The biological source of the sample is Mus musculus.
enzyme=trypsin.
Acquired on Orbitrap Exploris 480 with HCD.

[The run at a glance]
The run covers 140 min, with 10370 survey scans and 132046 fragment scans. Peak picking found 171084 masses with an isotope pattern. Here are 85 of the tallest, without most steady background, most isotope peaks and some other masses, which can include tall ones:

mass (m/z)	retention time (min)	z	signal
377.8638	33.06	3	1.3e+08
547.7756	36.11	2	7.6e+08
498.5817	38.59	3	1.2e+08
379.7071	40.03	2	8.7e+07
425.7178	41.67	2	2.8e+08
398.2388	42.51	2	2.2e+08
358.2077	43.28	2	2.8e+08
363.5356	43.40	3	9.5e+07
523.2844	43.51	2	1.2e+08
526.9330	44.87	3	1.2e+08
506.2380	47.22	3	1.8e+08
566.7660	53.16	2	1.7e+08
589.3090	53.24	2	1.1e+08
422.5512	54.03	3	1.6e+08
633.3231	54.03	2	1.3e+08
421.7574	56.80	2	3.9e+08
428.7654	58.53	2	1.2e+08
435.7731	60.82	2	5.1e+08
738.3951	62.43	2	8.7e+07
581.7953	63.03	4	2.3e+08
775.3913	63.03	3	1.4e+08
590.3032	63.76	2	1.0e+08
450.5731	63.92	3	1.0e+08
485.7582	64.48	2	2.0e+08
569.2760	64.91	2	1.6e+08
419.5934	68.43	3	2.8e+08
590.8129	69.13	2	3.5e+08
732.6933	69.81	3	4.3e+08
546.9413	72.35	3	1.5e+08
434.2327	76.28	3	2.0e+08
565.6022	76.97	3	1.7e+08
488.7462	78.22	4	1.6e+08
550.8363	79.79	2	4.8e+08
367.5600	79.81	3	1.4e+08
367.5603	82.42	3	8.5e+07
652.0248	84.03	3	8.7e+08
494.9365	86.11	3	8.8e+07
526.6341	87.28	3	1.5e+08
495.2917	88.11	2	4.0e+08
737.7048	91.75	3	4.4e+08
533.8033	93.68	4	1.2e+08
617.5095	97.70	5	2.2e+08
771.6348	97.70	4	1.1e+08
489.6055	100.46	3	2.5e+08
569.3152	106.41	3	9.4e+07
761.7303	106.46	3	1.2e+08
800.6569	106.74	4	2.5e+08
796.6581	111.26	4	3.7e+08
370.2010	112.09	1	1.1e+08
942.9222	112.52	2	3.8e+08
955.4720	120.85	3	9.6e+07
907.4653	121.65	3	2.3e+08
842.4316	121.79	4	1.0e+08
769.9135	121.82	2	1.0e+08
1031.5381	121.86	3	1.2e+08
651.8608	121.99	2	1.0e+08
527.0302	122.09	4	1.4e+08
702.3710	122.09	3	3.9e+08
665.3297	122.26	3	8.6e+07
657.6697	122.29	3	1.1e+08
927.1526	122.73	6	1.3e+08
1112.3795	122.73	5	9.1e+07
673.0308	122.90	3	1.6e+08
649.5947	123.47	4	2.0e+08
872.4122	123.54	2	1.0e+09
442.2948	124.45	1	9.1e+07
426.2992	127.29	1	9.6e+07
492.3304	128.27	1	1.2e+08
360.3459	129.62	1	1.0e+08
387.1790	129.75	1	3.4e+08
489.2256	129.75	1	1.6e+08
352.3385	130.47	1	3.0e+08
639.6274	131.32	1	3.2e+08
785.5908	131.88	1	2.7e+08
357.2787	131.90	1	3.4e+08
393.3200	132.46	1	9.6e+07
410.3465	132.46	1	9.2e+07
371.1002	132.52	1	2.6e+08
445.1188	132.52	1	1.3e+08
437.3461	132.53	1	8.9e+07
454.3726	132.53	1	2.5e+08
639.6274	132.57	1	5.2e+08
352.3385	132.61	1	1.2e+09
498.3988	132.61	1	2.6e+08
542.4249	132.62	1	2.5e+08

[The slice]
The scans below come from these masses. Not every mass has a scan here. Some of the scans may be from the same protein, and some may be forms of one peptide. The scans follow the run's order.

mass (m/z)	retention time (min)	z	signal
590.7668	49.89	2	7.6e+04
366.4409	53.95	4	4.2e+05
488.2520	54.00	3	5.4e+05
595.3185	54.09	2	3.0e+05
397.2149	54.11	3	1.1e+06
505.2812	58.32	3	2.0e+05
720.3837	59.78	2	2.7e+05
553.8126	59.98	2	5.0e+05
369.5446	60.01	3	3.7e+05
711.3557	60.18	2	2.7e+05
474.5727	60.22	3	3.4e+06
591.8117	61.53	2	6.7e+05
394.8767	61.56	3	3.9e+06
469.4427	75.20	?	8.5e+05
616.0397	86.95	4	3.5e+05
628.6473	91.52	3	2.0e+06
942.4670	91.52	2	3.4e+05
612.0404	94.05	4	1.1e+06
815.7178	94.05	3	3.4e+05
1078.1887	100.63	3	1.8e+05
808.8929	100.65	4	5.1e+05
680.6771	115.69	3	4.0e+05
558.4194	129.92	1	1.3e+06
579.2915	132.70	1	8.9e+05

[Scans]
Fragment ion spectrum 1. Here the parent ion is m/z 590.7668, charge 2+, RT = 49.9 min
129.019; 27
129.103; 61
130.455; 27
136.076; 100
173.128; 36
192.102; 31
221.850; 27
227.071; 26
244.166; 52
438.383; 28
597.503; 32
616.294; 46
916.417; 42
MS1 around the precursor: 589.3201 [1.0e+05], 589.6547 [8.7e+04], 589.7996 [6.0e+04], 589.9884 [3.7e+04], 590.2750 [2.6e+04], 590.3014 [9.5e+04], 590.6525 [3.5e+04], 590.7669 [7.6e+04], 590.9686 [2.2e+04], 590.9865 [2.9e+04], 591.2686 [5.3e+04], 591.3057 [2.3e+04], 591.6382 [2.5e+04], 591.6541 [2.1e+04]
Call: YTNWGADEPK [very likely, 90%]
Protein: Macrophage mannose receptor 1 (Mrc1, Q61830)
Peak assignments: 129.10 y1-H2O; 136.08 imm Y; 244.17 y2; 616.29 y6; 916.42 y8

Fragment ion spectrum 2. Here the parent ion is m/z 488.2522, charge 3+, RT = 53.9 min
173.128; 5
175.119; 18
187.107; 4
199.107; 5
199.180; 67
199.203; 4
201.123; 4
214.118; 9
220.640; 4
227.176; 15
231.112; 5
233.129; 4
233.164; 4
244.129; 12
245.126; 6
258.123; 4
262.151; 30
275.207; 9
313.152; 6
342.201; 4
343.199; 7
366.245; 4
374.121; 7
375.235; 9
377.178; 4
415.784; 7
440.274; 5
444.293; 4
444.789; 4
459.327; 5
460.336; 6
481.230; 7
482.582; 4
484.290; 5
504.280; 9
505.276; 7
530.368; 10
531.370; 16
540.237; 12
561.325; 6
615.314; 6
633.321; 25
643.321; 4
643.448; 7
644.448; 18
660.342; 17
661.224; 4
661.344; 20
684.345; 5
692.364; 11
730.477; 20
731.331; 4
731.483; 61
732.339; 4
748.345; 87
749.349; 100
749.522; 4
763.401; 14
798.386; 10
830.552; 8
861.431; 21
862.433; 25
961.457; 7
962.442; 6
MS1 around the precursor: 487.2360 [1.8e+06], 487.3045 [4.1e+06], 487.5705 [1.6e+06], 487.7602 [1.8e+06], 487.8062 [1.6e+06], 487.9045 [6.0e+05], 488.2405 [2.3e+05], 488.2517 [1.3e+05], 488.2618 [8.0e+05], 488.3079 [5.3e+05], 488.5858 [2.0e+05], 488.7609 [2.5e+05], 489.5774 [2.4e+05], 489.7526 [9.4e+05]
Call: QFLIYNEDHKR [very likely, 90%]
Protein: Macrophage mannose receptor 1 (Mrc1, Q61830)
Peak assignments: 175.12 y1; 220.64 y3(2+); 258.12 b2-H2O; 440.27 y3; 481.23 y7(2+); 482.58 p-NH3(3+); 484.29 b4-H2O; 684.35 y5; 798.39 y6; 961.46 y7

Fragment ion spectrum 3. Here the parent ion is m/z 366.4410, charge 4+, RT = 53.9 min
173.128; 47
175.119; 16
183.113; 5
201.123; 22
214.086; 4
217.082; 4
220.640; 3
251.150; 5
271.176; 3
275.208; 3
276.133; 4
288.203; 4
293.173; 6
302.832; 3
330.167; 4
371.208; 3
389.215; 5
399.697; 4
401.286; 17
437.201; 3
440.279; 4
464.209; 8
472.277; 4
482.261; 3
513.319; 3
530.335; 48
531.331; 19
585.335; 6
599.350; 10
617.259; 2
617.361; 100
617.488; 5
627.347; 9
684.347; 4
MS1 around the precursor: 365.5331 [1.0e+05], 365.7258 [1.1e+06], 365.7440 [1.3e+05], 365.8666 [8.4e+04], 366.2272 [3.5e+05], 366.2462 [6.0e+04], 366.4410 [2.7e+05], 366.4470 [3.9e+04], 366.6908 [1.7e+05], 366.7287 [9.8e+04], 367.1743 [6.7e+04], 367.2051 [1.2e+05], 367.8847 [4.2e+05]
The same neutral mass as scan 2, at another charge and at about the same time. Recurring here: scan 2's y1, y3, y3(2+) and y5.
Call: QFLIYNEDHKR [very likely, 90%]
Protein: Macrophage mannose receptor 1 (Mrc1, Q61830)
Peak assignments: 175.12 y1; 220.64 y3(2+); 276.13 b2; 371.21 b3-H2O; 389.22 b3; 399.70 y6(2+); 440.28 y3; 684.35 y5

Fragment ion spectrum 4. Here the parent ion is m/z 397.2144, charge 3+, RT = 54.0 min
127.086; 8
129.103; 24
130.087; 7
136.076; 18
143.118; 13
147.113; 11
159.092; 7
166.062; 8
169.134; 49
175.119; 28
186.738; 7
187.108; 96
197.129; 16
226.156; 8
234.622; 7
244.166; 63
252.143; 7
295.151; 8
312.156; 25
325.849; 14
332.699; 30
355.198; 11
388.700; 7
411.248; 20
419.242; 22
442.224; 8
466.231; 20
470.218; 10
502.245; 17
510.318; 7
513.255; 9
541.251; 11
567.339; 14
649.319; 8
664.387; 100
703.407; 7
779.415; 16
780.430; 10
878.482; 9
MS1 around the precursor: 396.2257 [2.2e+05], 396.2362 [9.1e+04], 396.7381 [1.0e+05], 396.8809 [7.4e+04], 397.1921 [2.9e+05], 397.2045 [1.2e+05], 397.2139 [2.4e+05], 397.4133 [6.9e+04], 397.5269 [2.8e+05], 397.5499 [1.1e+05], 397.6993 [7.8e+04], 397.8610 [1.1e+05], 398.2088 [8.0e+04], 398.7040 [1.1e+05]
Call: DVPVDPGVVHR [near certain, 99%]
Protein: Tumor protein D54 (Tpd52l2, Q9CYZ2)
Peak assignments: 169.13 internal-VP-CO; 175.12 y1; 187.11 a2; 197.13 internal-VP; 295.15 y2-NH3; 312.16 b3; 325.85 y9(3+); 332.70 y6(2+); 411.25 y3; 466.23 internal-PVDPG; 510.32 y4; 567.34 y5; 664.39 y6; 779.42 y7; 878.48 y8

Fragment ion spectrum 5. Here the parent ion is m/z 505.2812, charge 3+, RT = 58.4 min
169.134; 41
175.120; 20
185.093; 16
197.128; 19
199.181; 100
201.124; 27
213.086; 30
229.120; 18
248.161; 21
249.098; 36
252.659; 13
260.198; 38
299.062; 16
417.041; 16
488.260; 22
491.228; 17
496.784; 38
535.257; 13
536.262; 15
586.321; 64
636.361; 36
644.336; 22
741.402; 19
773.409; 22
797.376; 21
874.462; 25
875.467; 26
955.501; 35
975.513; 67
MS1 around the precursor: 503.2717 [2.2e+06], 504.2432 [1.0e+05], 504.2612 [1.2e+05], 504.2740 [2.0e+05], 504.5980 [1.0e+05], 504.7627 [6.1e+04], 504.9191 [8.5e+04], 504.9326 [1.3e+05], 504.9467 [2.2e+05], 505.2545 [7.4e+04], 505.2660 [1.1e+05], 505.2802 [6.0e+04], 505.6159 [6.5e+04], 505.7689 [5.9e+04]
Call: IIDPVTTHSSITTK selected as M+1 [very likely, 90%]
Protein: Macrophage mannose receptor 1 (Mrc1, Q61830)
Peak assignments: 169.13 internal-PV-CO; 185.09 internal-DP-CO; 197.13 internal-PV; 199.18 a2; 201.12 internal-VT; 213.09 internal-DP; 229.12 internal-ID; 248.16 y2; 488.26 y9(2+); 586.32 y11(2+); 636.36 y6; 773.41 y7; 874.46 y8; 875.47 y8 13C; 975.51 y9

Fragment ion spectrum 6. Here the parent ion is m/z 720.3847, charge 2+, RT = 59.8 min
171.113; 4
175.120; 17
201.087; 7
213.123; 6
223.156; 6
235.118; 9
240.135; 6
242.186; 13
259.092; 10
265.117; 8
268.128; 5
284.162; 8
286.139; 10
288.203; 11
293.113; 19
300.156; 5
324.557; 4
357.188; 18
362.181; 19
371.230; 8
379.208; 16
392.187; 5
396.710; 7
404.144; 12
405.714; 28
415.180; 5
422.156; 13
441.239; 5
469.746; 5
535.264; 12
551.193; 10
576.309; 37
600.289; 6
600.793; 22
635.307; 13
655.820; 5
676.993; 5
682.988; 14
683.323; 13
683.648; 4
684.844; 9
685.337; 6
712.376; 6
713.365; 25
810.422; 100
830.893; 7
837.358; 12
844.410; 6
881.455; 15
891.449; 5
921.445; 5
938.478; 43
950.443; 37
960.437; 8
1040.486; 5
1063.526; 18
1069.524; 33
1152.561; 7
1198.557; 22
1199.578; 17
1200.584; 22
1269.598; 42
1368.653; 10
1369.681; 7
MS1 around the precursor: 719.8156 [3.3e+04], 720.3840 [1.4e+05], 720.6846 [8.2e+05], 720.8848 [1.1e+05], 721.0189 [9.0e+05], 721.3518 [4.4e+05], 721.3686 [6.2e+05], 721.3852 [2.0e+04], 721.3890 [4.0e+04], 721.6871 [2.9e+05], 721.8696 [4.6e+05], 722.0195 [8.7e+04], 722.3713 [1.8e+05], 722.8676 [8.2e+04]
Call: [+42.0106]-AVAVGRPSNEELR [long shot, 35%] or something else [likely, 65%]
Protein: Septin-11 (Septin11, Q8C1B7), if the peptide is right
Peak assignments: 175.12 y1; 213.12 b2; 284.16 b3; 288.20 y2; 844.41 y7; 1152.56 b11
Probable second peptide in the scan: IKEEYEVAEMGAPHGSASVR [z=3] - 242.19 b2; 371.23 b3; 576.31 y6; 713.37 y7; 810.42 y8; 881.46 y9; 891.45 b7; 938.48 y10; 1069.52 y11; 1198.56 y12; 1269.60 y13

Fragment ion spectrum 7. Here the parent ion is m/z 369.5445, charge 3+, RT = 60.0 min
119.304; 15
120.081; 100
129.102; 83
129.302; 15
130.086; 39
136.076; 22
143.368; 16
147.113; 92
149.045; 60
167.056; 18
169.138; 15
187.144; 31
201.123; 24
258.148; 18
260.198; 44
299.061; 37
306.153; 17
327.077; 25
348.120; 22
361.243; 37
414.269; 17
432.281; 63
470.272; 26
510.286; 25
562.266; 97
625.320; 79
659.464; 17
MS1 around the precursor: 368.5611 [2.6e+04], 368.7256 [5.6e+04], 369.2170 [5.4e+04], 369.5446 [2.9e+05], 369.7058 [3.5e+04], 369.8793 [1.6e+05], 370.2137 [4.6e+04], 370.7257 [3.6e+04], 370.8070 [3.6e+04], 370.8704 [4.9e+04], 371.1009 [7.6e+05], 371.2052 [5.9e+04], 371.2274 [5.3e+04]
Call: KNFGDLATIK [near certain, 99%]
Protein: Macrophage mannose receptor 1 (Mrc1, Q61830)
Peak assignments: 120.08 imm F; 129.10 y1-H2O; 130.09 y1-NH3; 147.11 y1; 260.20 y2; 361.24 y3; 414.27 y4-H2O; 432.28 y4; 562.27 b5

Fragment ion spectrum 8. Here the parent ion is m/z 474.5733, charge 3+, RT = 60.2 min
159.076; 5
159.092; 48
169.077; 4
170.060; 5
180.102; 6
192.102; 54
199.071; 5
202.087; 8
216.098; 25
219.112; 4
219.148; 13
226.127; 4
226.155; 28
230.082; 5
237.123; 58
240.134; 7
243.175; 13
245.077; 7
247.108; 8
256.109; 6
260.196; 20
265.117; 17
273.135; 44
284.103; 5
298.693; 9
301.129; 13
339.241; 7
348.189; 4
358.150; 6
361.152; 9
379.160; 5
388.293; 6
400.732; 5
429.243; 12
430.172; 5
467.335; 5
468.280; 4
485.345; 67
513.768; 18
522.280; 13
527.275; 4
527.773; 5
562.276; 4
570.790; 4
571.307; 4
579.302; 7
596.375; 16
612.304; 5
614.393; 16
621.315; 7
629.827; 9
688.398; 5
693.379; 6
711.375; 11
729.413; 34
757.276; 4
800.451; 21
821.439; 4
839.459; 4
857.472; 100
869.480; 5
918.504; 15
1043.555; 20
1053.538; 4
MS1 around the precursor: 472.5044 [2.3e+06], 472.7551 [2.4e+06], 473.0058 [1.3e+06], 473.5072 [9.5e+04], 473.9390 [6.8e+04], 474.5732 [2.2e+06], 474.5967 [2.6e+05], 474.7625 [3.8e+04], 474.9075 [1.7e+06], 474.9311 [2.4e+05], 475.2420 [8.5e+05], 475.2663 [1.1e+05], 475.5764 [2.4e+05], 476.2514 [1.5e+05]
Call: YTNWGADEPKLK [near certain, 99%]
Protein: Macrophage mannose receptor 1 (Mrc1, Q61830)
Peak assignments: 159.09 imm W; 216.10 internal-TN; 226.16 internal-PK; 237.12 a2; 243.18 y4(2+); 245.08 internal-DE; 247.11 b2-H2O; 260.20 y2; 265.12 b2; 273.14 internal-NW-CO; 298.69 y5-H2O(2+); 301.13 internal-NW; 339.24 internal-PKL; 358.15 internal-NWG; 361.15 b3-H2O; 379.16 b3; 388.29 y3; 400.73 y7(2+); 429.24 y8(2+); 430.17 internal-WGAD; 467.34 y4-H2O; 468.28 internal-EPKL; 485.35 y4; 513.77 y9-NH3(2+); 522.28 y9(2+); 570.79 y10-NH3(2+); 579.30 y10(2+); 596.38 y5-H2O; 614.39 y5; 621.32 y11-NH3(2+); 629.83 y11(2+); 729.41 y6; 800.45 y7; 839.46 y8-H2O; 857.47 y8; 1043.56 y9

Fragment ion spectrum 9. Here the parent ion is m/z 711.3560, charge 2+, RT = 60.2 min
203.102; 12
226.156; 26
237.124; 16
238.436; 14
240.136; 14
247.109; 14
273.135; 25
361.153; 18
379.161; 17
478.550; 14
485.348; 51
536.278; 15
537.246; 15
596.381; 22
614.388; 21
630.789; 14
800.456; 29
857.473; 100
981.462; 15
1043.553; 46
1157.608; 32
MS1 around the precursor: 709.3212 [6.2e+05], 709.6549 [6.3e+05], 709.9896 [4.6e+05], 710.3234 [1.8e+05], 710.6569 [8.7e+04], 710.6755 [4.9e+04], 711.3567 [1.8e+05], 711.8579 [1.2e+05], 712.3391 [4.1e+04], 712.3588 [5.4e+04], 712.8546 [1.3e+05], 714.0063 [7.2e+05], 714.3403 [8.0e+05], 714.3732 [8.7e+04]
The same neutral mass as scan 8, in a different charge state and at about the same time. Recurring here: scan 8's b3, y4, y5, y7, y8 and y9.
Call: YTNWGADEPKLK [near certain, 99%]
Protein: Macrophage mannose receptor 1 (Mrc1, Q61830)
Peak assignments: 226.16 internal-PK; 237.12 a2; 247.11 b2-H2O; 361.15 b3-H2O; 379.16 b3; 485.35 y4; 596.38 y5-H2O; 614.39 y5; 800.46 y7; 857.47 y8; 1043.55 y9; 1157.61 y10

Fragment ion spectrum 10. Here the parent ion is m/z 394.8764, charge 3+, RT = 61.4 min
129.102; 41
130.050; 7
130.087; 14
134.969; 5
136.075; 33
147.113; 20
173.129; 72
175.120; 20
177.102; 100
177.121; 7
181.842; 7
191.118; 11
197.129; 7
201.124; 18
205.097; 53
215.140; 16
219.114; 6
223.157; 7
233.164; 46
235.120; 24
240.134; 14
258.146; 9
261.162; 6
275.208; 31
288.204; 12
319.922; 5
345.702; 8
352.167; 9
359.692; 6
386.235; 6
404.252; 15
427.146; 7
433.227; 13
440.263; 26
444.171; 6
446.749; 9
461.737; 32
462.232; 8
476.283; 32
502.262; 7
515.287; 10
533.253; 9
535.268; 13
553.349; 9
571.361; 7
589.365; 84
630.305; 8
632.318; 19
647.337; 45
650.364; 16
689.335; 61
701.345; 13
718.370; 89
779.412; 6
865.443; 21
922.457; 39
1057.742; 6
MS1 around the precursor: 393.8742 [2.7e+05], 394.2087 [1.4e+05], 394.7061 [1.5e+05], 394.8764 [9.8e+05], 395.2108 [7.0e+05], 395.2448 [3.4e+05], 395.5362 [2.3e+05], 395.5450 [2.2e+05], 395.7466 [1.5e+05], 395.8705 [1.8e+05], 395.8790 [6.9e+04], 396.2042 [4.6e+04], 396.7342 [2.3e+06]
Call: IFGFANEEKK [near certain, 99%]
Protein: Macrophage mannose receptor 1 (Mrc1, Q61830)
Peak assignments: 129.10 y1-H2O; 130.09 y1-NH3; 147.11 y1; 233.16 a2; 258.15 y4-H2O(2+); 261.16 b2; 275.21 y2; 352.17 internal-FGF; 359.69 y6(2+); 386.24 y3-H2O; 404.25 y3; 433.23 y7(2+); 444.17 internal-ANEE; 461.74 y8(2+); 515.29 y4-H2O; 535.27 y9(2+); 630.31 y5-NH3; 632.32 b6-H2O; 647.34 y5; 701.35 y6-NH3; 718.37 y6; 865.44 y7; 922.46 y8

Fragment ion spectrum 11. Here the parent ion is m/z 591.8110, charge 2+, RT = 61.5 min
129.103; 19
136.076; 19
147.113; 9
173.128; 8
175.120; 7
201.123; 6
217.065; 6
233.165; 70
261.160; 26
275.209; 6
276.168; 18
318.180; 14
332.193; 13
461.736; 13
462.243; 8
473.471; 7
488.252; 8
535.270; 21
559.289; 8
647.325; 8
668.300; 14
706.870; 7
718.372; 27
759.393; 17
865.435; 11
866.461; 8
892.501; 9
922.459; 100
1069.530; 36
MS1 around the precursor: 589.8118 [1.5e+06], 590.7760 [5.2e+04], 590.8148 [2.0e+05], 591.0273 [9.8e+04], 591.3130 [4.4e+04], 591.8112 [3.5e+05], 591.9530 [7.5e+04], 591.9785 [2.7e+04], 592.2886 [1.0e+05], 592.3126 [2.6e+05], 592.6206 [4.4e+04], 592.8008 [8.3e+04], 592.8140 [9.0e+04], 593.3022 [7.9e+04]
The same neutral mass as scan 10, in a different charge state and at about the same time. Shared peaks include that scan's y1, y2, y5, y6, y7, y8, y8(2+) and y9(2+).
Call: IFGFANEEKK [near certain, 99%]
Protein: Macrophage mannose receptor 1 (Mrc1, Q61830)
Peak assignments: 129.10 y1-H2O; 147.11 y1; 233.17 a2; 261.16 b2; 275.21 y2; 318.18 b3; 461.74 y8(2+); 535.27 y9(2+); 647.33 y5; 718.37 y6; 865.44 y7; 922.46 y8; 1069.53 y9

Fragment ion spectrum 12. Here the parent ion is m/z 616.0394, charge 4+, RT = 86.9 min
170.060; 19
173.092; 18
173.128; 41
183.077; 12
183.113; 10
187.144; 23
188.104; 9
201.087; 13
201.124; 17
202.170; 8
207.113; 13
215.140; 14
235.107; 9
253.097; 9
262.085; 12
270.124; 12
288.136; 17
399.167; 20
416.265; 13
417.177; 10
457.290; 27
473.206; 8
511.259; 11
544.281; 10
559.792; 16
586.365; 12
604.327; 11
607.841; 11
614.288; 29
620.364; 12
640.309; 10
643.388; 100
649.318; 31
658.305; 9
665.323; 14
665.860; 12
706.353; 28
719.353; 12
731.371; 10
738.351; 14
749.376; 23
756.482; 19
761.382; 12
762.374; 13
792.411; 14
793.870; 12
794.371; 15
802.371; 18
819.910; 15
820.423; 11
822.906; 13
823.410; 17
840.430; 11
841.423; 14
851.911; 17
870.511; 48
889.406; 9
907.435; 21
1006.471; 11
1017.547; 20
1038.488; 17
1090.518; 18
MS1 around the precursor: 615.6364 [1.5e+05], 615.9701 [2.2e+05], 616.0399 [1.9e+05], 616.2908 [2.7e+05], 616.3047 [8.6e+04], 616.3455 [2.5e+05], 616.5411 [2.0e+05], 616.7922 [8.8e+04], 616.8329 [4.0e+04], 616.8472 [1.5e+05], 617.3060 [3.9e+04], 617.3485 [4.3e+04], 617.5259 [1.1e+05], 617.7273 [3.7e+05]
Call: WTVDEQVQFTHWNADM[+15.9949]PGRK [very likely, 90%]
Protein: Macrophage mannose receptor 1 (Mrc1, Q61830)
Peak assignments: 270.12 b2-H2O; 288.14 b2; 457.29 y4; 604.33 y5; 614.29 y10(2+); 706.35 y12-CH4SO(2+); 719.35 y6; 738.35 y12(2+); 793.87 y13-NH3(2+); 794.37 y13-NH3(2+) 13C; 802.37 y13(2+); 819.91 y14-CH4SO(2+); 840.43 y8-CH4SO; 851.91 y14(2+); 907.44 y15-NH3(2+); 1090.52 y9

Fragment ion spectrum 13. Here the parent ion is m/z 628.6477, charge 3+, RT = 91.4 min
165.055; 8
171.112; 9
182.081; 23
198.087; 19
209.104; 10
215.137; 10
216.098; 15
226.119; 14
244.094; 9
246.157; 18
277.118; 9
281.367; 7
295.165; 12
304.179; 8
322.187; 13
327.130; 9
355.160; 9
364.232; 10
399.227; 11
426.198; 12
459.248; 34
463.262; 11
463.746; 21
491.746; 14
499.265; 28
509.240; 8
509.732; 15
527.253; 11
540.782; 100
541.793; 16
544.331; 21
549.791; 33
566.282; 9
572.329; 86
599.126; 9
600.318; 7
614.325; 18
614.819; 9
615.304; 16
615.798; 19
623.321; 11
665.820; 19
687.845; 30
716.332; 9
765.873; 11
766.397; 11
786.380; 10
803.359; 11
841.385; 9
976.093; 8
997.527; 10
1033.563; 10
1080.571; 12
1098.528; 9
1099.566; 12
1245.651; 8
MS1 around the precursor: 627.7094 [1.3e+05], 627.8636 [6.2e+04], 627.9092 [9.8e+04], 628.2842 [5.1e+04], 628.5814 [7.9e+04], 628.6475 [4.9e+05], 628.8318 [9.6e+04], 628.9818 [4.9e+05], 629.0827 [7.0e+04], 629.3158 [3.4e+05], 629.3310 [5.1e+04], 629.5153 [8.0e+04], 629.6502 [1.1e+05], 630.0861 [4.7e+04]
Call: HALHIPQEATFENTLY [near certain, 99%]
Protein: Macrophage mannose receptor 1 (Mrc1, Q61830)
Peak assignments: 182.08 y1; 198.09 internal-NT-H2O; 209.10 b2; 215.14 internal-TL; 216.10 internal-NT; 226.12 internal-PQ; 244.09 internal-EN; 277.12 internal-FE; 295.17 y2; 304.18 b3-H2O; 322.19 b3; 355.16 internal-PQE; 364.23 internal-LHI; 399.23 b7(2+); 426.20 internal-PQEA; 459.25 b4; 463.75 b8(2+); 499.27 b9(2+); 540.78 b10-H2O(2+); 549.79 b10(2+); 572.33 b5; 614.33 b11-H2O(2+); 614.82 b11-NH3(2+); 623.32 b11(2+); 687.85 b12(2+); 786.38 y6; 997.53 b9; 1080.57 b10-H2O; 1245.65 b11

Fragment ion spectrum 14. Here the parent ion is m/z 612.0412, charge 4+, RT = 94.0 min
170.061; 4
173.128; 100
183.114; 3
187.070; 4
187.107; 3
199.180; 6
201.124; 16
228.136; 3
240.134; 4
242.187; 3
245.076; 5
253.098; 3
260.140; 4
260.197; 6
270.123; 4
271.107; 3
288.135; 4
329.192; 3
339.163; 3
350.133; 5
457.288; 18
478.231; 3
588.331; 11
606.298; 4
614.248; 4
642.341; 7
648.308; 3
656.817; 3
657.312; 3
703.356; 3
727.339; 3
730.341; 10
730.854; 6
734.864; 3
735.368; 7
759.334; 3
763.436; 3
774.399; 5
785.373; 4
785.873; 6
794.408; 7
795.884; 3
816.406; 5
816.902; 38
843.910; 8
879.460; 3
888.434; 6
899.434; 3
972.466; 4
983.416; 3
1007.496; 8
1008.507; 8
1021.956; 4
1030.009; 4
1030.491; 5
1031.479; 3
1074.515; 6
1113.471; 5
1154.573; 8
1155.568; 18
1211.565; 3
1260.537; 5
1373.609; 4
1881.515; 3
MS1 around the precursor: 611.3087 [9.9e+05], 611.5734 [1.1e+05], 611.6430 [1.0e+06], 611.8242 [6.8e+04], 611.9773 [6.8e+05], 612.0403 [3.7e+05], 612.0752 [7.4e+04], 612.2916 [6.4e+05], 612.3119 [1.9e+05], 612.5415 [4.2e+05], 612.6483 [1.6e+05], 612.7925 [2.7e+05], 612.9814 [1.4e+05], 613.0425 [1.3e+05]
Relative to scan 12, this peptide measures about 15.99 Da lighter. Recurring here: scan 12's b2 and y4. Moved by the same mass, divided by the ion's charge: that scan's y5 to 588.33, y6 to 703.36, y9 to 1074.52, y10(2+) to 606.30, y12(2+) to 730.34.
Call: WTVDEQVQFTHWNADMPGRK [near certain, 99%]
Protein: Macrophage mannose receptor 1 (Mrc1, Q61830)
Peak assignments: 260.14 a2; 270.12 b2-H2O; 288.14 b2; 457.29 y4; 588.33 y5; 606.30 y10(2+); 648.31 y11-NH3(2+); 656.82 y11(2+); 703.36 y6; 730.34 y12(2+); 759.33 b6; 774.40 y7; 785.37 y13-H2O(2+); 785.87 y13-NH3(2+); 843.91 y14(2+); 888.43 y8; 899.43 y15-NH3(2+); 972.47 y16(2+); 1074.52 y9; 1211.57 y10

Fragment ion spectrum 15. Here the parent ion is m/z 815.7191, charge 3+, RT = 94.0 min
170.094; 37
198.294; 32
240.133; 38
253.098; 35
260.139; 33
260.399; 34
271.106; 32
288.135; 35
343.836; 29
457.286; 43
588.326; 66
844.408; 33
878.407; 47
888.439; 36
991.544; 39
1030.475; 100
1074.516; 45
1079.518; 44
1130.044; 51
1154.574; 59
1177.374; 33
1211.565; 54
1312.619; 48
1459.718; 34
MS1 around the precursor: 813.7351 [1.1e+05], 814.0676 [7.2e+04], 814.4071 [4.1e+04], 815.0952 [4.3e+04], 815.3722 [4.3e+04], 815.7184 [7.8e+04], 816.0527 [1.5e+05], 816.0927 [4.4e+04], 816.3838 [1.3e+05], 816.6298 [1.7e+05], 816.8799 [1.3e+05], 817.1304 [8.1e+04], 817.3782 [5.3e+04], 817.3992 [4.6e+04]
The same neutral mass as scan 14, in a different charge state and at about the same time. Recurring here: that scan's b2, y4, y5, y8, y9 and y10.
Call: WTVDEQVQFTHWNADMPGRK [very likely, 90%]
Protein: Macrophage mannose receptor 1 (Mrc1, Q61830)
Peak assignments: 260.14 a2; 288.14 b2; 457.29 y4; 588.33 y5; 888.44 y8; 1074.52 y9; 1079.52 y18(2+); 1130.04 y19(2+); 1211.57 y10; 1312.62 y11; 1459.72 y12

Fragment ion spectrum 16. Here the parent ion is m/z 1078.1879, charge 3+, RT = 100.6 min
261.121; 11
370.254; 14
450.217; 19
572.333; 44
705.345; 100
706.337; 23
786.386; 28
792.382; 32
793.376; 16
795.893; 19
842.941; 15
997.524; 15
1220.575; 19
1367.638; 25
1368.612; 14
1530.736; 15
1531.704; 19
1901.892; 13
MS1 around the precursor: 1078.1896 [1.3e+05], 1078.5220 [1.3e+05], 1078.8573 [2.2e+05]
Call: HALHIPQEATFENTLYFNSNLSPGTSDTK [very likely, 90%]
Protein: Macrophage mannose receptor 1 (Mrc1, Q61830)
Peak assignments: 450.22 y4; 572.33 b5; 705.35 y7; 786.39 b14-H2O(2+); 792.38 y8; 842.94 b15-H2O(2+); 997.52 b9; 1220.58 y12; 1367.64 y13; 1530.74 y14

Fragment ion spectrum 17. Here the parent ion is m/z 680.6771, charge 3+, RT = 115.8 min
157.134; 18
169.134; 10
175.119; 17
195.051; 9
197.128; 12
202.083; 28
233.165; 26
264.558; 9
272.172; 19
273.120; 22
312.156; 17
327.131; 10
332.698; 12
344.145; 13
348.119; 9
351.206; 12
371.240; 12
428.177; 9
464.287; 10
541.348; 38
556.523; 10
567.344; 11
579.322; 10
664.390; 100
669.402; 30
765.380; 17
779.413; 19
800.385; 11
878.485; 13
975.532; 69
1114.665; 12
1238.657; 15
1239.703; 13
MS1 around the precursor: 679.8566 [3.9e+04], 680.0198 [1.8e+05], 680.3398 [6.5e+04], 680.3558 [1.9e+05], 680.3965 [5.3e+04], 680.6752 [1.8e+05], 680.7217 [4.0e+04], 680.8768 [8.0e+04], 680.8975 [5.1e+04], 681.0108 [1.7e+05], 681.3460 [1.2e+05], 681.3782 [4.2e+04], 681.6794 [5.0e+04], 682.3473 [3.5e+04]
Against scan 4, the neutral mass is about 850.39 Da heavier. Recurring here: that scan's y1, y5, y6, y6(2+), y7 and y8.
Call: GVLSDFMTDVPVDPGVVHR [very likely, 90%]
Protein: Tumor protein D54 (Tpd52l2, Q9CYZ2)
Peak assignments: 175.12 y1; 312.16 internal-DVP; 332.70 y6(2+); 567.34 y5; 664.39 y6; 779.41 y7; 878.49 y8; 975.53 y9

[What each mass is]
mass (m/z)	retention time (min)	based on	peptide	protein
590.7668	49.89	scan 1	YTNWGADEPK	Mrc1
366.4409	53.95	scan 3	QFLIYNEDHKR	Mrc1
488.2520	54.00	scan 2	QFLIYNEDHKR	Mrc1
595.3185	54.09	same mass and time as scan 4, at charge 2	DVPVDPGVVHR	Tpd52l2
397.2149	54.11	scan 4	DVPVDPGVVHR	Tpd52l2
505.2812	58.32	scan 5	IIDPVTTHSSITTK selected as M+1	Mrc1
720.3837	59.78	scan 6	[+42.0106]-AVAVGRPSNEELR (only a guess)	Septin11, if the peptide is right
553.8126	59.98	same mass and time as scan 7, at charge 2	KNFGDLATIK	Mrc1
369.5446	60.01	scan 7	KNFGDLATIK	Mrc1
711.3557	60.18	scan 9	YTNWGADEPKLK	Mrc1
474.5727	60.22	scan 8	YTNWGADEPKLK	Mrc1
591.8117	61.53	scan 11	IFGFANEEKK	Mrc1
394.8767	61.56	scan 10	IFGFANEEKK	Mrc1
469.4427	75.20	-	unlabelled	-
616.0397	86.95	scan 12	WTVDEQVQFTHWNADM[+15.9949]PGRK	Mrc1
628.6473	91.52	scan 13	HALHIPQEATFENTLY	Mrc1
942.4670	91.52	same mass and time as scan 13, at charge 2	HALHIPQEATFENTLY	Mrc1
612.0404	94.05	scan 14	WTVDEQVQFTHWNADMPGRK	Mrc1
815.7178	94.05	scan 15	WTVDEQVQFTHWNADMPGRK	Mrc1
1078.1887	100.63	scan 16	HALHIPQEATFENTLYFNSNLSPGTSDTK	Mrc1
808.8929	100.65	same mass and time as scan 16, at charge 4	HALHIPQEATFENTLYFNSNLSPGTSDTK	Mrc1
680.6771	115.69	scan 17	GVLSDFMTDVPVDPGVVHR	Tpd52l2
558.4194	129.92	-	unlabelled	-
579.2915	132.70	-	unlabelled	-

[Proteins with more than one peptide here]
- Scans 1, 2, 3, 5, 7, 8, 9, 10, 11, 12, 13, 14, 15 and 16: 9 peptides of Macrophage mannose receptor 1 (Mrc1, Q61830). These scans cover residues 24-34, 578-597, 830-839, 958-967, 1175-1186, 1359-1372 and 1414-1442 of its 1456 residues.
- Scans 4 and 17: 2 peptides of Tumor protein D54 (Tpd52l2, Q9CYZ2). These scans cover residues 16-34 of its 220 residues.